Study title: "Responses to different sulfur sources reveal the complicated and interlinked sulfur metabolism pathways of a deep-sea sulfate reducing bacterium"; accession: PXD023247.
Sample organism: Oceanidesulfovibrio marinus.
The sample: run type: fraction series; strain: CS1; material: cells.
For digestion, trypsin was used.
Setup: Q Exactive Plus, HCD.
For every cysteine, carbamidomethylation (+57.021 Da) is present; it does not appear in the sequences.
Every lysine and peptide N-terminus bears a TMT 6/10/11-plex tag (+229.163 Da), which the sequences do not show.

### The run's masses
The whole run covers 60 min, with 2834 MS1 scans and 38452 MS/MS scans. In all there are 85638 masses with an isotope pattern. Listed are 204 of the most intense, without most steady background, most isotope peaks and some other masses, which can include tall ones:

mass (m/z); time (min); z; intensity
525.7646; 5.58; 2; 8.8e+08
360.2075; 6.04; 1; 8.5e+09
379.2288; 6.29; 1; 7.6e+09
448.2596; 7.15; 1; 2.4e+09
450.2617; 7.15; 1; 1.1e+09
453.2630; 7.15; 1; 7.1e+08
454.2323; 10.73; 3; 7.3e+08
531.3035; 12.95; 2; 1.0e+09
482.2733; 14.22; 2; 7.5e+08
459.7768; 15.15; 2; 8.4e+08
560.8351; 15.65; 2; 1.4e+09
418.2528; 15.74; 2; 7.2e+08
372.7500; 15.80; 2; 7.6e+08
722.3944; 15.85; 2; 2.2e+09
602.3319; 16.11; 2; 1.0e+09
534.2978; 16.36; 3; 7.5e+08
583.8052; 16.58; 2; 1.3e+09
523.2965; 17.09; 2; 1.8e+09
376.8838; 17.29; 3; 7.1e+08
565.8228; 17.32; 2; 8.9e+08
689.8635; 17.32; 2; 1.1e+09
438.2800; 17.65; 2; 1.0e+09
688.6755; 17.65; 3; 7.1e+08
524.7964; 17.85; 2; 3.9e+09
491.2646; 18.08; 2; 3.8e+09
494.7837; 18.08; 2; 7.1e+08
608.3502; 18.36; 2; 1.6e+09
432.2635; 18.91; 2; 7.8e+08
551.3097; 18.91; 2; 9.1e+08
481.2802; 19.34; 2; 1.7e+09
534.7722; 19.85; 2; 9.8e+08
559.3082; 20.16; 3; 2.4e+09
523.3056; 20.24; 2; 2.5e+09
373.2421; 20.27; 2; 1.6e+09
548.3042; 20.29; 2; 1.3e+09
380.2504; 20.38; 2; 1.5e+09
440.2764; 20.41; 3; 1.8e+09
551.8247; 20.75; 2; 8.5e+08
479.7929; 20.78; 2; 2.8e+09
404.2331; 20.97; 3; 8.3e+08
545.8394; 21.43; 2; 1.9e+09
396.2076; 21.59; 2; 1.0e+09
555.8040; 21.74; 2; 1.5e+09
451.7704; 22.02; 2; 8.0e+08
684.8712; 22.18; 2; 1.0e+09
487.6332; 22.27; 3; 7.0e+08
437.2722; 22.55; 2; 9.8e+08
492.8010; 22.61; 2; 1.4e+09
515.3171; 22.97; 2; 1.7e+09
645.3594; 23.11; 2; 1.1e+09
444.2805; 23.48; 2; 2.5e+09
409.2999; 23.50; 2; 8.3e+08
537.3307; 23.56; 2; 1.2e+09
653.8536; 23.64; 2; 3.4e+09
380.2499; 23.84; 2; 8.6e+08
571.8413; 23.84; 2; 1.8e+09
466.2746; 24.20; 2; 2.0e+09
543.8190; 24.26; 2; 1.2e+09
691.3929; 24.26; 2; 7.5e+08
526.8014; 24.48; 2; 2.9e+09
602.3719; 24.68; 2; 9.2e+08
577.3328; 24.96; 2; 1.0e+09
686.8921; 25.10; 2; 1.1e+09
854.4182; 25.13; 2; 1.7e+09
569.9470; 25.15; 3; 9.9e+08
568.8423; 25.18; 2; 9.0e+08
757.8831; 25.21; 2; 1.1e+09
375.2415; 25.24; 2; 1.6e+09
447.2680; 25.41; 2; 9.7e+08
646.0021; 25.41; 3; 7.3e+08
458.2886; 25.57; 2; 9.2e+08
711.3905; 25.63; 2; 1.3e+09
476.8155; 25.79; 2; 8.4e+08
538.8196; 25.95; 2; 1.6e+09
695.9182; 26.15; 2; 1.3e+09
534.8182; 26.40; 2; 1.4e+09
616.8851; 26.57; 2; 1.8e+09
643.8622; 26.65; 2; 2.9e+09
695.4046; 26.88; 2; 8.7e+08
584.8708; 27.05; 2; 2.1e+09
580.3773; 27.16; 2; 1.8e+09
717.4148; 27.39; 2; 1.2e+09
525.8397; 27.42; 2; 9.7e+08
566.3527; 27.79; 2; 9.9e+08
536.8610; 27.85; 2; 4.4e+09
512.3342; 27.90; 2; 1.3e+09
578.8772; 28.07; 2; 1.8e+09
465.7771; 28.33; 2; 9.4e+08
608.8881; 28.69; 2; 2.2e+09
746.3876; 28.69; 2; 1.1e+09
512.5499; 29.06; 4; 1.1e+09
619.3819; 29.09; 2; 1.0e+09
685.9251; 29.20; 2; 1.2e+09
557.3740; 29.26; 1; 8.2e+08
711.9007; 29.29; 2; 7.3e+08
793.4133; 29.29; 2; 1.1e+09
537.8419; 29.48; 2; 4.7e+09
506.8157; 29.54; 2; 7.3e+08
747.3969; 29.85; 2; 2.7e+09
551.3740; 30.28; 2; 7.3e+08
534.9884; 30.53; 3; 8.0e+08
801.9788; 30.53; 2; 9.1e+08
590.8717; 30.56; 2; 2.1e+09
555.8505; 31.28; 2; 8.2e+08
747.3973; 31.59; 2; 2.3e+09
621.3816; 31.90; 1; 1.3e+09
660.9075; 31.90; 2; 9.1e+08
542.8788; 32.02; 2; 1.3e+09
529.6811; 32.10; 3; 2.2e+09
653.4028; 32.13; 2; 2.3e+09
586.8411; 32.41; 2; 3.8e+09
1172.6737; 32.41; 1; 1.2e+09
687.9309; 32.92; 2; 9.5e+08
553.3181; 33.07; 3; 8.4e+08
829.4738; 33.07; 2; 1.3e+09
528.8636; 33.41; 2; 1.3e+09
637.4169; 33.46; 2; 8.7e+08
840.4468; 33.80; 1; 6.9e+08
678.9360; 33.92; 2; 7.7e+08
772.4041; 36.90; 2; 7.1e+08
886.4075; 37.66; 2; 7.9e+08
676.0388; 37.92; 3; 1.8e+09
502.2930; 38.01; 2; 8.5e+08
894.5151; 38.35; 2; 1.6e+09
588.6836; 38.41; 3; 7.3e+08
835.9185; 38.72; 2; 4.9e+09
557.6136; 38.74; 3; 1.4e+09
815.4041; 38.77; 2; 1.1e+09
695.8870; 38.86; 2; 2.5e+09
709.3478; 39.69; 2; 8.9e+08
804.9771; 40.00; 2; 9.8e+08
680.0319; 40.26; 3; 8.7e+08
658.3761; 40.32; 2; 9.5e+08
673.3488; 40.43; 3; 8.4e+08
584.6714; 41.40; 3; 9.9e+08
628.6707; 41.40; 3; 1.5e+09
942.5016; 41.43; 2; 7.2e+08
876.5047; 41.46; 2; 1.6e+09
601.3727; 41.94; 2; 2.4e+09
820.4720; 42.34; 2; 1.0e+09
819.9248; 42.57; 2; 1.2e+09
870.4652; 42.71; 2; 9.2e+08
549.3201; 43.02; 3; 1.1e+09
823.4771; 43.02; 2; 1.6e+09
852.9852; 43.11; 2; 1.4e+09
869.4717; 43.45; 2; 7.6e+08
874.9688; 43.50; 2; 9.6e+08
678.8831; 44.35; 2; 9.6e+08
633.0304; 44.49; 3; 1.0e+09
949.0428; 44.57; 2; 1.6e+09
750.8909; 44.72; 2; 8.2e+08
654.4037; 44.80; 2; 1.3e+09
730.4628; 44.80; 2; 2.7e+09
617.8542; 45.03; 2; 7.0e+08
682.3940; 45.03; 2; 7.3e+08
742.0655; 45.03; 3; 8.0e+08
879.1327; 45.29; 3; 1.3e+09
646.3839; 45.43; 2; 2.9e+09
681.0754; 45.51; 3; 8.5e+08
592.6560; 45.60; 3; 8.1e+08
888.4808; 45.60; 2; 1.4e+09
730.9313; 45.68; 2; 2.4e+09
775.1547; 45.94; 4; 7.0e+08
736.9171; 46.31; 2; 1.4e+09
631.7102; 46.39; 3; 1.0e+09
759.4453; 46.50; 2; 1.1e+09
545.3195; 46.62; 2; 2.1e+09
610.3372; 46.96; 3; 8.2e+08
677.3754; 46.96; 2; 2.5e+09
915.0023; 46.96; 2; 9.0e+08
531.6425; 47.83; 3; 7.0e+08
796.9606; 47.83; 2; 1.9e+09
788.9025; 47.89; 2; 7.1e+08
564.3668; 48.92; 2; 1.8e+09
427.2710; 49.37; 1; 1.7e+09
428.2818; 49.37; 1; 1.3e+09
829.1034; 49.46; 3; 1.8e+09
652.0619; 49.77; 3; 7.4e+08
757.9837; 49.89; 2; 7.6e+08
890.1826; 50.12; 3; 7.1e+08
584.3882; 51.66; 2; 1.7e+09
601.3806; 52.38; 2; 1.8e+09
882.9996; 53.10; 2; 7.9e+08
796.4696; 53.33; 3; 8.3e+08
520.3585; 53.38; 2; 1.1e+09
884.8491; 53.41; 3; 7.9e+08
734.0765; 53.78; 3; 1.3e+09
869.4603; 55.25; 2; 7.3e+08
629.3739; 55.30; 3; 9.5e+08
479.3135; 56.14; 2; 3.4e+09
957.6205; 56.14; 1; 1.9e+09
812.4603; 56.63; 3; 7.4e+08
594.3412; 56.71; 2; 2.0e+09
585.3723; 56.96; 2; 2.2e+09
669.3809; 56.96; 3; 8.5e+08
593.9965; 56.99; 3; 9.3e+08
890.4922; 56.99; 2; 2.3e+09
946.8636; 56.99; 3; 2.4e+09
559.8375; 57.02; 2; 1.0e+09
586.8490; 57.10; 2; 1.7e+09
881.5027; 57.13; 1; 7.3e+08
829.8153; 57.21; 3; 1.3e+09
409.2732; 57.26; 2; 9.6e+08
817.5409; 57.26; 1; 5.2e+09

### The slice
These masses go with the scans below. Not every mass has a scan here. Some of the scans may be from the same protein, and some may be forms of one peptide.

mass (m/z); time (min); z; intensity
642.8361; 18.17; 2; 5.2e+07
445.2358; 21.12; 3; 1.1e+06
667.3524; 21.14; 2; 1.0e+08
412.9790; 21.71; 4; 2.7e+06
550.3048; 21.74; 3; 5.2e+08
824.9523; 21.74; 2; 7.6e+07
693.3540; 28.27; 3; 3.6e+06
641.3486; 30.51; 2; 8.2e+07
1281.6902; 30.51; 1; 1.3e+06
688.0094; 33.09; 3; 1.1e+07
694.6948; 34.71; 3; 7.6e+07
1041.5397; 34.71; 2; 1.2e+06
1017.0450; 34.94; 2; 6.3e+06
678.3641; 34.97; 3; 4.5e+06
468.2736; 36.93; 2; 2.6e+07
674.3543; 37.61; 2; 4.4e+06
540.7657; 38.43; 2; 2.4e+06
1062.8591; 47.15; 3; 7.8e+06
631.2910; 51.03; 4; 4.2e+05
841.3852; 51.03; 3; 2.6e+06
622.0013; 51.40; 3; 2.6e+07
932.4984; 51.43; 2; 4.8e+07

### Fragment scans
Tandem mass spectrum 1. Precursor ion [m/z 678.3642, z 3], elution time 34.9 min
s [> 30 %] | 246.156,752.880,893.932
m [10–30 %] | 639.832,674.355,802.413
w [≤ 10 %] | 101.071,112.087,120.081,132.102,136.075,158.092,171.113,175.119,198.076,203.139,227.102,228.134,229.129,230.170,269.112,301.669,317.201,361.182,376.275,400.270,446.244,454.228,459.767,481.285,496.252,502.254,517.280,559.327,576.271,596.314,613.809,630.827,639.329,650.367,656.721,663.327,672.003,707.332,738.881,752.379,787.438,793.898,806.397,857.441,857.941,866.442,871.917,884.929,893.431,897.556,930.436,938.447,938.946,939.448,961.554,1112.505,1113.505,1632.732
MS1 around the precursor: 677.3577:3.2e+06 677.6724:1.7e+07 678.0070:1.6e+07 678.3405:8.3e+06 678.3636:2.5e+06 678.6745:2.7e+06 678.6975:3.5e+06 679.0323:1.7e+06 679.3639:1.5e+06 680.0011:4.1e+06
Ion assignments:
132.10  y1 +L
203.14  y2 +A
459.77  b4++
517.28  b5++ +D
596.31  b7++ +TG
639.83  b8++ +S
752.88  b10++ +PE
802.41  b11++ +V
866.44  b12++ +Q
630.83  b8-H2O++
793.90  b11-NH3++
857.44  b12-H2O++
454.23  internal-PEVQ
101.07  imm Q
230.17  tag ion
Putative peptide: TKDDDTGSPEVQVAL (0.98)

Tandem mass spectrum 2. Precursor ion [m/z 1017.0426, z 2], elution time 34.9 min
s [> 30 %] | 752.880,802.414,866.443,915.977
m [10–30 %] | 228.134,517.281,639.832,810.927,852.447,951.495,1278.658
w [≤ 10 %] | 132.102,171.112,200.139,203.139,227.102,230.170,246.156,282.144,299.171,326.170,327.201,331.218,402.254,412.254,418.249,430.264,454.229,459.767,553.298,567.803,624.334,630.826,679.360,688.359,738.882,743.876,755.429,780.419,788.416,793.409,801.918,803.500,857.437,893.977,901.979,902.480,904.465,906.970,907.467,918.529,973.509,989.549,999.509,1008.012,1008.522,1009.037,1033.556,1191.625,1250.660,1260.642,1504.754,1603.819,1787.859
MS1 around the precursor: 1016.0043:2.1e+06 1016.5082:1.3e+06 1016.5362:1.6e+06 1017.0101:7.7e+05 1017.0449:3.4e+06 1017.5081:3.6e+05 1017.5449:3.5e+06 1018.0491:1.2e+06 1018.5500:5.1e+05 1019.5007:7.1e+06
The same neutral mass as scan 1, at another charge and at about the same time. The peaks in common include scan 1's b8++, b10++, b11++, b12++, y1 and y2.
Ion assignments:
132.10  y1 +L
203.14  y2 +A
430.26  y4 +QV
755.43  y7 +PEV
331.22  b1 +T
803.50  b3 +KD
918.53  b4 +D
1033.56  b5 +D
1191.63  b7 +TG
1278.66  b8 +S
639.83  b8++
688.36  b9++ +P
1504.75  b10 +E
752.88  b10++
1603.82  b11 +V
802.41  b11++
866.44  b12++ +Q
915.98  b13++ +V
951.50  b14++ +A
412.25  y4-H2O
1260.64  b8-H2O
630.83  b8-H2O++
743.88  b10-H2O++
793.41  b11-H2O++
857.44  b12-H2O++
906.97  b13-H2O++
907.47  b13-NH3++
1250.66  a8
1008.52  parent-NH3++
171.11  internal-VA
200.14  internal-VQ-CO
227.10  internal-PE
228.13  internal-VQ
299.17  internal-QVA
326.17  internal-PEV
327.20  internal-VQV
454.23  internal-PEVQ
553.30  internal-PEVQV
624.33  internal-PEVQVA
230.17  tag ion
Putative peptide: TKDDDTGSPEVQVAL (0.99)

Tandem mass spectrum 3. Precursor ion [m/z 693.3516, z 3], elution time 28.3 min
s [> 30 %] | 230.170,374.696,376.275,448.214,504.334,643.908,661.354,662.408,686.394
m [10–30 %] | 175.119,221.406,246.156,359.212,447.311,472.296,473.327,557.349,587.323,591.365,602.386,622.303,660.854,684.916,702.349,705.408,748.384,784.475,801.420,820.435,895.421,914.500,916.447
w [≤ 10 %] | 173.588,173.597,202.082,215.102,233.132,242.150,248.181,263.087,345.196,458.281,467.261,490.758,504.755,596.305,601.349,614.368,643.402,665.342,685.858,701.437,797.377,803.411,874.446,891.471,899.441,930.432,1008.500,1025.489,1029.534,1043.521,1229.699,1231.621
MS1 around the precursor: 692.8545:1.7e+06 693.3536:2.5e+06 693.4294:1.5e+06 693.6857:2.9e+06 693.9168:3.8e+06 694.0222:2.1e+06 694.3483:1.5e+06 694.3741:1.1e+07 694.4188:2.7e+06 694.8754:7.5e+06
Ion assignments: none
Putative peptide: unidentified

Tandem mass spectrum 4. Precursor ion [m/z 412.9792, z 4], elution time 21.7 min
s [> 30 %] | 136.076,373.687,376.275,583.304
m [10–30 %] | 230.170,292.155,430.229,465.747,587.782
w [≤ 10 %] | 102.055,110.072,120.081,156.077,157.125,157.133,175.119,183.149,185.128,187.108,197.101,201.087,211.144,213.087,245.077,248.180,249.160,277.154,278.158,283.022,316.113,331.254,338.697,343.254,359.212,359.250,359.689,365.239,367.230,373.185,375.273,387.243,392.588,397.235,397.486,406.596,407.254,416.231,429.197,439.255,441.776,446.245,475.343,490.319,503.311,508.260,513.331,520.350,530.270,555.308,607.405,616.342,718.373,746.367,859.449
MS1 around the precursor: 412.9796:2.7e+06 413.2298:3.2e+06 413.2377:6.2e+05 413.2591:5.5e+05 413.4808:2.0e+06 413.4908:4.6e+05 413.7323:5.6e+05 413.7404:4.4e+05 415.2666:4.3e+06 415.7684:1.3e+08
Ion assignments:
376.28  y1 +K
475.34  y2 +V
359.21  b1 +E
446.25  b2 +S
583.30  b3 +H
292.16  b3++
746.37  b4 +Y
373.69  b4++
859.45  b5 +L
430.23  b5++
465.75  b6++ +A
530.27  b7++ +E
587.78  b8++ +D
359.25  y1-NH3
555.31  a3
718.37  a4
157.13  internal-LA-CO
185.13  internal-LA
201.09  internal-AE
245.08  internal-ED
249.16  internal-YL-CO
277.15  internal-YL
316.11  internal-AED
429.20  internal-LAED
102.06  imm E
110.07  imm H
136.08  imm Y
230.17  tag ion
Putative peptide: ESHYLAEDVK (0.99)

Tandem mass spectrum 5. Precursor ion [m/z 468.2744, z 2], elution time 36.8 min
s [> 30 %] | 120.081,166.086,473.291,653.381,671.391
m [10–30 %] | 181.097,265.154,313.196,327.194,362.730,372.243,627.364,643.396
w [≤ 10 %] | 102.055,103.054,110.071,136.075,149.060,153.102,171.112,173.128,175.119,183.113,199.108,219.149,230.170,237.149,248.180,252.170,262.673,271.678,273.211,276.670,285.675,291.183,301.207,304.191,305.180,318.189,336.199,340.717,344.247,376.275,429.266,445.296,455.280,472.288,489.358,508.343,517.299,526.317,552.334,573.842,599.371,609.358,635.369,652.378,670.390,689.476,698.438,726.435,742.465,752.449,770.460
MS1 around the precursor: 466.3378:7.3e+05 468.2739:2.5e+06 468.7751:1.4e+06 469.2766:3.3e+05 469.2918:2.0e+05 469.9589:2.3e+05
Ion assignments: none
Putative peptide: unknown

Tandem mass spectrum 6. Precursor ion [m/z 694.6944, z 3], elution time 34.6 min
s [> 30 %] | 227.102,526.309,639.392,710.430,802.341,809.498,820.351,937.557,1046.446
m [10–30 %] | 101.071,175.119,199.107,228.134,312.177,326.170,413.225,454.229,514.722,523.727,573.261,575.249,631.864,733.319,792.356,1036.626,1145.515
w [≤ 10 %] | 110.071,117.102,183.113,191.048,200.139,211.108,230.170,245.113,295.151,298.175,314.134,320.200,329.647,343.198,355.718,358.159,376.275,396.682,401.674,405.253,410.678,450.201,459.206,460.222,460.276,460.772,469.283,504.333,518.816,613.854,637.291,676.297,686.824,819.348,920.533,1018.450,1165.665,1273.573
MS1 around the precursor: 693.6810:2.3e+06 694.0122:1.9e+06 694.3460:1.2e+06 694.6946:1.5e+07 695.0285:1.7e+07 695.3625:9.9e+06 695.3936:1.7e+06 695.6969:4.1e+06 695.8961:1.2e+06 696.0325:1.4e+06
Ion assignments:
175.12  y1 +R
312.18  y2 +H
413.23  y3 +T
526.31  y4 +L
639.39  y5 +L
320.20  y5++
710.43  y6 +A
355.72  y6++
809.50  y7 +V
405.25  y7++
937.56  y8 +Q
469.28  y8++
1036.63  y9 +V
518.82  y9++
1165.67  y10 +E
631.86  y11++ +P
460.22  b2 +DD
575.25  b3 +D
676.30  b4 +T
733.32  b5 +G
820.35  b6 +S
1046.45  b8 +PE
1145.52  b9 +V
1273.57  b10 +Q
295.15  y2-NH3
920.53  y8-NH3
460.28  y8-H2O++
460.77  y8-NH3++
802.34  b6-H2O
792.36  a6
1018.45  a8
199.11  internal-PE-CO
200.14  internal-VQ-CO
227.10  internal-PE
228.13  internal-VQ
314.13  internal-SPE
326.17  internal-PEV
454.23  internal-PEVQ
101.07  imm Q
110.07  imm H
230.17  tag ion
Putative peptide: DDDTGSPEVQVALLTHR (0.99)

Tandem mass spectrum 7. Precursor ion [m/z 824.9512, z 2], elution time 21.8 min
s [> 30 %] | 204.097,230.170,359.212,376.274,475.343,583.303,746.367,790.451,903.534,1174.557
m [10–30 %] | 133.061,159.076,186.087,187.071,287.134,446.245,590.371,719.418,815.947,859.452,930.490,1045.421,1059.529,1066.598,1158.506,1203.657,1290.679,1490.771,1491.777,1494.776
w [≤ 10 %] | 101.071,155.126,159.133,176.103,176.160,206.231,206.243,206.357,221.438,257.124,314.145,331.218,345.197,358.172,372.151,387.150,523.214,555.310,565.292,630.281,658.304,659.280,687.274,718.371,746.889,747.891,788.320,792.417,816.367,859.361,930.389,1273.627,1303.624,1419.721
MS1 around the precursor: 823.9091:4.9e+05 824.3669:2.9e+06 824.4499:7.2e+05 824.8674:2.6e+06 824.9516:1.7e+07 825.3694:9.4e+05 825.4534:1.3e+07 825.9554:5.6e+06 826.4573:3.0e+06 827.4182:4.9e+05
The same neutral mass as scan 4, at another charge and at about the same time. Shared peaks include that scan's b1, b2, b3, b4, b5, y1 and y2.
Ion assignments:
376.27  y1 +K
475.34  y2 +V
590.37  y3 +D
719.42  y4 +E
790.45  y5 +A
903.53  y6 +L
1066.60  y7 +Y
1203.66  y8 +H
1290.68  y9 +S
359.21  b1 +E
446.25  b2 +S
583.30  b3 +H
746.37  b4 +Y
859.45  b5 +L
930.49  b6 +A
1059.53  b7 +E
1174.56  b8 +D
1273.63  b9 +V
565.29  b3-H2O
331.22  a1
555.31  a3
718.37  a4
815.95  parent-H2O++
230.17  tag ion
Putative peptide: ESHYLAEDVK (0.99)

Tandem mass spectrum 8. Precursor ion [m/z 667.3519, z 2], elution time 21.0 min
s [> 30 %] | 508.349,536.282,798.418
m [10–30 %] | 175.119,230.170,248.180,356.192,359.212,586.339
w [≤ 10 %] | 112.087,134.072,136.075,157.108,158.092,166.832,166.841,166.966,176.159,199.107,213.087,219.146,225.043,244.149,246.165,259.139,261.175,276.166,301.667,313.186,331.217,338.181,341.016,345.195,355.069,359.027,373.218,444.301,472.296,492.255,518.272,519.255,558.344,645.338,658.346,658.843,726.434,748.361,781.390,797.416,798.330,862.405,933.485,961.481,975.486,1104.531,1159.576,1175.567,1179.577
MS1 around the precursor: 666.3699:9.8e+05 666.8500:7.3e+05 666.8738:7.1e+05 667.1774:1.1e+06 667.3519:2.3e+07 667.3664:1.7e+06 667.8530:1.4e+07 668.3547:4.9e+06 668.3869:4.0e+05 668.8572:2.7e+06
Ion assignments:
175.12  y1 +R
276.17  y2 +T
373.22  y3 +P
536.28  y4 +Y
748.36  y6 +PD
862.41  y7 +N
975.49  y8 +L
359.21  b1 +E
472.30  b2 +L
586.34  b3 +N
798.42  b5 +PD
961.48  b6 +Y
1159.58  b8 +PT
157.11  y1-H2O
158.09  y1-NH3
259.14  y2-NH3
356.19  y3-NH3
518.27  y4-H2O
519.26  y4-NH3
781.39  b5-NH3
331.22  a1
444.30  a2
558.34  a3
933.49  a6
658.35  parent-H2O++
658.84  parent-NH3++
199.11  internal-PT
213.09  internal-PD
112.09  imm R-NH3
136.08  imm Y
230.17  tag ion
Putative peptide: ELNPDYPTR (0.99)

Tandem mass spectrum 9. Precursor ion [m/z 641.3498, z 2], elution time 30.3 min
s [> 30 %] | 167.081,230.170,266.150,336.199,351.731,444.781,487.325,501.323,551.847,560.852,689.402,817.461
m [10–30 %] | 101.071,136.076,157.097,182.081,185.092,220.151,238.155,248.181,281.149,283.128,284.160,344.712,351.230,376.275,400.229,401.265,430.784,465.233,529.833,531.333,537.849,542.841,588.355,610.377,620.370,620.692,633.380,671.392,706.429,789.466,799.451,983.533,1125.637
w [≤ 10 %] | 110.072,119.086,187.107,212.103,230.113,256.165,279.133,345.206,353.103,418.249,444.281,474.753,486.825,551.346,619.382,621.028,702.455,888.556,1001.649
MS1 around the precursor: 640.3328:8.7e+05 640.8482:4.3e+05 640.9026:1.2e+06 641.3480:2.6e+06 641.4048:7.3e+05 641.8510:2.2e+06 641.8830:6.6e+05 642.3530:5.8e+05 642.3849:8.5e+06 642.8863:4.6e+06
Ion assignments:
182.08  y1 +Y
281.15  y2 +V
465.23  y4 +PS
418.25  b2 +TS
531.33  b3 +L
588.36  b4 +G
689.40  b5 +T
817.46  b6 +Q
671.39  b5-H2O
799.45  b6-H2O
983.53  b8-H2O
789.47  a6
266.15  internal-PSV-H2O
284.16  internal-PSV
101.07  imm Q
136.08  imm Y
230.17  tag ion
Putative peptide: TSLGTQPSVY (0.99)

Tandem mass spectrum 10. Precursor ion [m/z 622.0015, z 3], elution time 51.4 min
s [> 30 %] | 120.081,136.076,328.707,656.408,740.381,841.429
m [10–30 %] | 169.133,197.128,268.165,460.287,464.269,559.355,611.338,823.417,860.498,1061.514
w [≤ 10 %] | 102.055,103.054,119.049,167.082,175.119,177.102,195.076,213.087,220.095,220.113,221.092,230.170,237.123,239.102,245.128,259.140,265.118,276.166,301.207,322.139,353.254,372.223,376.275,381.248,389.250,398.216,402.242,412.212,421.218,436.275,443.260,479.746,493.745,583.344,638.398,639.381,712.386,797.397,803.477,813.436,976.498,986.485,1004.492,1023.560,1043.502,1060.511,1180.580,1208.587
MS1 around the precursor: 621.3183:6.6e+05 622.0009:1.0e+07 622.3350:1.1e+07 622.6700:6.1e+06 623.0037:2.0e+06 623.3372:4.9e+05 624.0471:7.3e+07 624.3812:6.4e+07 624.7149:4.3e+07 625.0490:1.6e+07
Ion assignments:
175.12  y1 +R
276.17  y2 +T
389.25  y3 +I
460.29  y4 +A
559.36  y5 +V
656.41  y6 +P
328.71  y6++
803.48  y7 +F
402.24  y7++
860.50  y8 +G
1023.56  y9 +Y
301.21  b1 +A
464.27  b2 +Y
611.34  b3 +F
740.38  b4 +E
841.43  b5 +T
1004.49  b6 +Y
1061.51  b7 +G
1208.59  b8 +F
259.14  y2-NH3
372.22  y3-NH3
443.26  y4-NH3
638.40  y6-H2O
639.38  y6-NH3
823.42  b5-H2O
986.49  b6-H2O
1043.50  b7-H2O
436.28  a2
583.34  a3
712.39  a4
813.44  a5
976.50  a6
1180.58  a8
169.13  internal-PV-CO
197.13  internal-PV
221.09  internal-YG
237.12  internal-TY-CO
245.13  internal-FP
265.12  internal-TY
268.17  internal-PVA
322.14  internal-TYG
381.25  internal-PVAI
102.06  imm E
120.08  imm F
136.08  imm Y
230.17  tag ion
Putative peptide: AYFETYGFPVAITR (0.99)

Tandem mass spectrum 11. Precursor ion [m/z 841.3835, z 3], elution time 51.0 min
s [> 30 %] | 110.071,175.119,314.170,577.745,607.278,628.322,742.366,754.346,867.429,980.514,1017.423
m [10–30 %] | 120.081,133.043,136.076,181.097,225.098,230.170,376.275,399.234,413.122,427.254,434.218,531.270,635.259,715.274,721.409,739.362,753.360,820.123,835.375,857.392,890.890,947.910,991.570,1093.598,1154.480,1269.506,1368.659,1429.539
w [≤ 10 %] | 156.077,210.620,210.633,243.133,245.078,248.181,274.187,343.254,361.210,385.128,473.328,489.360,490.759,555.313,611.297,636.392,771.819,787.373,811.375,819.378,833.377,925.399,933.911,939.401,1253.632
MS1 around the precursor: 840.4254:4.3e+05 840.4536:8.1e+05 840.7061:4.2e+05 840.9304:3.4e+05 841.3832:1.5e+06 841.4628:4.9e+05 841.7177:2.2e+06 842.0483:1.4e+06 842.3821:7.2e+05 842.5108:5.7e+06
Ion assignments:
175.12  y1 +R
274.19  y2 +V
434.22  y3 +C
531.27  y4 +P
628.32  y5 +P
742.37  y6 +N
857.39  y7 +D
1017.42  y8 +C
1154.48  y9 +H
577.75  y9++
1269.51  y10 +N(deam)
635.26  y10++
1429.54  y11 +C
715.27  y11++
771.82  y12++ +L
361.21  b1 +M
607.28  b3 +MD
754.35  b4 +F
867.43  b5 +L
980.51  b6 +L
1093.60  b7 +L
1253.63  b8 +C
1368.66  b9 +N(deam)
753.36  b10++ +H
833.38  b11++ +C
890.89  b12++ +D
947.91  b13++ +N
611.30  y5-NH3
939.40  b13-NH3++
835.38  parent-H2O+++
413.12  internal-CN(deam)H
110.07  imm H
120.08  imm F
133.04  imm C(cam)
230.17  tag ion
Putative peptide: MMDFLLLCN(deam)HCDNPPCVR (0.99)

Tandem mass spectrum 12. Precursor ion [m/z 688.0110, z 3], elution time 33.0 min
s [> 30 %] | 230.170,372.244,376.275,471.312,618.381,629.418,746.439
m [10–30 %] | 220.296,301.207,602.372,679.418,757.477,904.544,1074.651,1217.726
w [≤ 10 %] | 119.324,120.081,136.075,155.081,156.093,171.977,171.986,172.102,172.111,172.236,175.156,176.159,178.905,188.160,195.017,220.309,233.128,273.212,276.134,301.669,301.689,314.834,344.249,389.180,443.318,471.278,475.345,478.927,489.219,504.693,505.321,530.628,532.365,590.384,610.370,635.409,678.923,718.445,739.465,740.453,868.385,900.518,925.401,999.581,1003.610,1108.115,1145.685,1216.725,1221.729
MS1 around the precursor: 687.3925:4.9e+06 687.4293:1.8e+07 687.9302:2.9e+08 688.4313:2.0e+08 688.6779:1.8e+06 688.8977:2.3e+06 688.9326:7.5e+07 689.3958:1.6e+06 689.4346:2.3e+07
Ion assignments:
376.28  y1 +K
505.32  y2 +E
602.37  y3 +P
301.69  y3++
868.39  b5
925.40  b6 +G
120.08  imm F
136.08  imm Y
230.17  tag ion
Putative peptide: CSNNYGPYQFPEK (0.30)
Further peaks fit a co-eluting peptide: AAVFQPGVK (2+), giving b2 372.24, b3 471.31, y2 475.35, y3 532.37, b4 618.38, y4 629.42, b5 746.44, y5 757.48, b7 900.52, y6 904.54, b8 999.58, y7 1003.61, y8 1074.65

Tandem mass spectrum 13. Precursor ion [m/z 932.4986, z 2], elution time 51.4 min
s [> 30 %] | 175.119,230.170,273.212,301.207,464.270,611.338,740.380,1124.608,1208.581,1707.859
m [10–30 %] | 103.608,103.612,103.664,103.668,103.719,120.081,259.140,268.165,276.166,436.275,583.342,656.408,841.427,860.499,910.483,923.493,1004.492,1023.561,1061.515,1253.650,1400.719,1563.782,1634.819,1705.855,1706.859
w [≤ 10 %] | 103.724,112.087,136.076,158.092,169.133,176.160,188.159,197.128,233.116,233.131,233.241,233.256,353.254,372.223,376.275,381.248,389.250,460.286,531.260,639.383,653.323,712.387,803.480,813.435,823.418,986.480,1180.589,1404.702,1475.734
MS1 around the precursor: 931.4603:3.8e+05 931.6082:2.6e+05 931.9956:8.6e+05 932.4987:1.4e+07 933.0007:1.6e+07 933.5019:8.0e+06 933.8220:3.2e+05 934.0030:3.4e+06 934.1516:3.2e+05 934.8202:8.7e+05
Same neutral mass as scan 10, in a different charge state and at about the same time. The peaks in common include scan 10's y1, y2, y3, y4, y6, y7, y8 and y9.
Ion assignments:
175.12  y1 +R
276.17  y2 +T
389.25  y3 +I
460.29  y4 +A
656.41  y6 +PV
803.48  y7 +F
860.50  y8 +G
1023.56  y9 +Y
1124.61  y10 +T
1253.65  y11 +E
1400.72  y12 +F
1563.78  y13 +Y
301.21  b1 +A
464.27  b2 +Y
611.34  b3 +F
740.38  b4 +E
841.43  b5 +T
1004.49  b6 +Y
1061.52  b7 +G
1208.58  b8 +F
1404.70  b10 +PV
1475.73  b11 +A
158.09  y1-NH3
259.14  y2-NH3
372.22  y3-NH3
639.38  y6-NH3
823.42  b5-H2O
986.48  b6-H2O
273.21  a1
436.28  a2
583.34  a3
712.39  a4
813.44  a5
1180.59  a8
923.49  parent-H2O++
169.13  internal-PV-CO
197.13  internal-PV
268.17  internal-PVA
381.25  internal-PVAI
112.09  imm R-NH3
120.08  imm F
136.08  imm Y
230.17  tag ion
Putative peptide: AYFETYGFPVAITR (0.99)

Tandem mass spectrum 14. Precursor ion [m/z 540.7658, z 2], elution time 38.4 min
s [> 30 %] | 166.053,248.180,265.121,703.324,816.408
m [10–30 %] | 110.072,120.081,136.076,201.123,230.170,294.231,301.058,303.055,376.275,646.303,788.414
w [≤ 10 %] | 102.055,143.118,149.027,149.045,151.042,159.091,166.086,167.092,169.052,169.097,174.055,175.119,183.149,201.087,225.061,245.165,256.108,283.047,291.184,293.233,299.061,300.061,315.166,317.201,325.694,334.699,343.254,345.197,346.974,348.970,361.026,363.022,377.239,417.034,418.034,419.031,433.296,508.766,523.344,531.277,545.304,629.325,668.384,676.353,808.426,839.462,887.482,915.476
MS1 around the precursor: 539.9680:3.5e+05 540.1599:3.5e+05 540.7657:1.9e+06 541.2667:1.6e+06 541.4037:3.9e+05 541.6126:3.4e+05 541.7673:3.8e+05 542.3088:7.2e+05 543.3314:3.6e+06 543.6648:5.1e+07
Ion assignments:
166.05  y1 +M(ox)
265.12  y2 +V
345.20  b1 +D
531.28  b2 +W
646.30  b3 +D
703.32  b4 +G
816.41  b5 +I
915.48  b6 +V
102.06  y1-CH4SO
201.12  y2-CH4SO
317.20  a1
788.41  a5
887.48  a6
508.77  parent-CH4SO++
159.09  imm W
230.17  tag ion
Putative peptide: DWDGIVM(ox) (0.99)

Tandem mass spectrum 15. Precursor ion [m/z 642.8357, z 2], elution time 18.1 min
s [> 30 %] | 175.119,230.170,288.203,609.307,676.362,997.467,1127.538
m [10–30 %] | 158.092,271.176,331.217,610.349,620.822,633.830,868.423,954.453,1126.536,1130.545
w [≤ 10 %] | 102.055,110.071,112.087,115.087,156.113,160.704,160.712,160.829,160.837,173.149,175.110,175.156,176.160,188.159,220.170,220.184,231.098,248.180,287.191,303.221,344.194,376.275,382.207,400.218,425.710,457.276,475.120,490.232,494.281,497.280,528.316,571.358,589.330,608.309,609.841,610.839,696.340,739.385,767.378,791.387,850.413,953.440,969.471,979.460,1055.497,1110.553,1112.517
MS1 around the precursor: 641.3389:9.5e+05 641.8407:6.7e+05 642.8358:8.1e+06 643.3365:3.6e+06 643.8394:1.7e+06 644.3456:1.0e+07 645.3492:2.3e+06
Ion assignments:
175.12  y1 +R
288.20  y2 +L
589.33  y5 +ATE
676.36  y6 +S
791.39  y7 +D
954.45  y8 +Y
331.22  b1 +T
494.28  b2 +Y
609.31  b3 +D
696.34  b4 +S
767.38  b5 +A
868.42  b6 +T
997.47  b7 +E
1110.55  b8 +L
158.09  y1-NH3
271.18  y2-NH3
400.22  y3-NH3
850.41  b6-H2O
979.46  b7-H2O
303.22  a1
739.39  a5
969.47  a7
633.83  parent-H2O++
231.10  internal-TE
102.06  imm E
112.09  imm R-NH3
230.17  tag ion
Putative peptide: TYDSATELR (0.99)

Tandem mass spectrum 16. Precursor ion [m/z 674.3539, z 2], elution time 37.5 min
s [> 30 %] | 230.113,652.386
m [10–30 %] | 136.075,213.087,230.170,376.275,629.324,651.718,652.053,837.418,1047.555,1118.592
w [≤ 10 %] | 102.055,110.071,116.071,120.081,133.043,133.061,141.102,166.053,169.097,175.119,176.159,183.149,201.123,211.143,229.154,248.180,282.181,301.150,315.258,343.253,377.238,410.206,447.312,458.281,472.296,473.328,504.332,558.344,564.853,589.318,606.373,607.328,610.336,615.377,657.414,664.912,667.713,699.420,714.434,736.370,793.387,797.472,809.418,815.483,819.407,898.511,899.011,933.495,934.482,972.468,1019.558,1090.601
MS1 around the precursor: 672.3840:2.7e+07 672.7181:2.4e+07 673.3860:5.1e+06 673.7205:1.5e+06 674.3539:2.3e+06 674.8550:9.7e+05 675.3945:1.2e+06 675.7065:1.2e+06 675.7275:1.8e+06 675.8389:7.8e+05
Ion assignments:
133.06  y1 +N
230.11  y2 +P
301.15  y3 +A
377.24  b1 +F
607.33  b3 +TE
736.37  b4 +E
837.42  b5 +T
1047.56  b7 +PL
1118.59  b8 +A
213.09  y2-NH3
589.32  b3-H2O
819.41  b5-H2O
809.42  a5
1019.56  a7
1090.60  a8
141.10  internal-AP-CO
169.10  internal-AP
183.15  internal-PL-CO
211.14  internal-PL
282.18  internal-PLA
102.06  imm E
120.08  imm F
230.17  tag ion
Putative peptide: FTEETPLAPN (0.99)

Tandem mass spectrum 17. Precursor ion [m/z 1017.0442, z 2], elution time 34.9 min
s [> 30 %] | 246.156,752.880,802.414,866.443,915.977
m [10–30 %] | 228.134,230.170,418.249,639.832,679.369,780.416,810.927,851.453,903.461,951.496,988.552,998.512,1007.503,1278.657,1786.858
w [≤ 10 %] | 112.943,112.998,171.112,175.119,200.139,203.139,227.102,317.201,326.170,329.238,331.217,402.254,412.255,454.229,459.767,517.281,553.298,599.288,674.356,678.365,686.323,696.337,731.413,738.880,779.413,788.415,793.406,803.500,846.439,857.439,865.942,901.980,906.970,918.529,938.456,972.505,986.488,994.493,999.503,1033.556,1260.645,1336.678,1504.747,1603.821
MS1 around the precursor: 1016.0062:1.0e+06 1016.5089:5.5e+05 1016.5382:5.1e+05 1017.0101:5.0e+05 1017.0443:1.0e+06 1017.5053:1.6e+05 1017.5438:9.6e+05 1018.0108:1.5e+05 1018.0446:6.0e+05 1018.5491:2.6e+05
Same neutral mass as scan 1, at another charge and at about the same time. Recurring here: that scan's b8++, b10++, b11++, b12++ and y2.
Ion assignments:
203.14  y2 +AL
331.22  b1 +T
803.50  b3 +KD
918.53  b4 +D
1033.56  b5 +D
1278.66  b8 +TGS
639.83  b8++
1504.75  b10 +PE
752.88  b10++
1603.82  b11 +V
802.41  b11++
866.44  b12++ +Q
915.98  b13++ +V
951.50  b14++ +A
412.26  y4-H2O
1260.65  b8-H2O
793.41  b11-H2O++
857.44  b12-H2O++
906.97  b13-H2O++
171.11  internal-VA
200.14  internal-VQ-CO
227.10  internal-PE
228.13  internal-VQ
326.17  internal-PEV
454.23  internal-PEVQ
553.30  internal-PEVQV
230.17  tag ion
Putative peptide: TKDDDTGSPEVQVAL (0.99)

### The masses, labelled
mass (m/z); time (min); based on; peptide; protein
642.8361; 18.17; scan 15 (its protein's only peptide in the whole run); TYDSATELR; ABC-type transport auxiliary lipoprotein component domain-containing protein (A0ABX6NA98) (rests on one peptide)
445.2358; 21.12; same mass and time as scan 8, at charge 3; ELNPDYPTR; 4Fe-4S dicluster domain-containing protein (A0ABX6NLN1)
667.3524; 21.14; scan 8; ELNPDYPTR; 4Fe-4S dicluster domain-containing protein (A0ABX6NLN1)
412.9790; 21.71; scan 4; ESHYLAEDVK; 4Fe-4S dicluster domain-containing protein (A0ABX6NLN1)
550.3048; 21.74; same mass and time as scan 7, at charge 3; ESHYLAEDVK; 4Fe-4S dicluster domain-containing protein (A0ABX6NLN1)
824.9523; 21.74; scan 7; ESHYLAEDVK; 4Fe-4S dicluster domain-containing protein (A0ABX6NLN1)
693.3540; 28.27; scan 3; no label; -
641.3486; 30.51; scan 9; TSLGTQPSVY; 4Fe-4S dicluster domain-containing protein (A0ABX6NLN1)
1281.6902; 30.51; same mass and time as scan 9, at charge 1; TSLGTQPSVY; 4Fe-4S dicluster domain-containing protein (A0ABX6NLN1)
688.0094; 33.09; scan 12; CSNNYGPYQFPEK (only a guess); rfbB, if the peptide is right
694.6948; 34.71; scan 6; DDDTGSPEVQVALLTHR; rpsO
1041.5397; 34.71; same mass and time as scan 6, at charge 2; DDDTGSPEVQVALLTHR; rpsO
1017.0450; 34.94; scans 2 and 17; TKDDDTGSPEVQVAL; rpsO
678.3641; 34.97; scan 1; TKDDDTGSPEVQVAL; rpsO
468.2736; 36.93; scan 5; no label; -
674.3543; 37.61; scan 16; FTEETPLAPN; rfbB
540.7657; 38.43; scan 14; DWDGIVM(ox); 4Fe-4S dicluster domain-containing protein (A0ABX6NLN1)
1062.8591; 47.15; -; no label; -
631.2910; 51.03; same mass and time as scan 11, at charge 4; MMDFLLLCN(deam)HCDNPPCVR; 4Fe-4S dicluster domain-containing protein (A0ABX6NLN1)
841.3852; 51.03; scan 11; MMDFLLLCN(deam)HCDNPPCVR; 4Fe-4S dicluster domain-containing protein (A0ABX6NLN1)
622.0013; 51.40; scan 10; AYFETYGFPVAITR; rfbB
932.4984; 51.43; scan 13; AYFETYGFPVAITR; rfbB

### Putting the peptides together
- Scans 1, 2, 6 and 17: 2 peptides of Small ribosomal subunit protein uS15 (rpsO, A0A6P1ZGZ9). These scans cover residues 17-35 of its 89 residues.
- Scans 4, 7, 8, 9, 11 and 14: 5 peptides of 4Fe-4S dicluster domain-containing protein (E8L03_20395, A0ABX6NLN1). These scans cover residues 111-138, 149-155, 189-197 and 254-263 of its 266 residues.
- Scans 10, 13 and 16: 2 peptides of dTDP-glucose 4,6-dehydratase (rfbB, A0ABX6NBG7). These scans cover residues 141-150 and 166-179 of its 340 residues. Scan 12 may belong here too.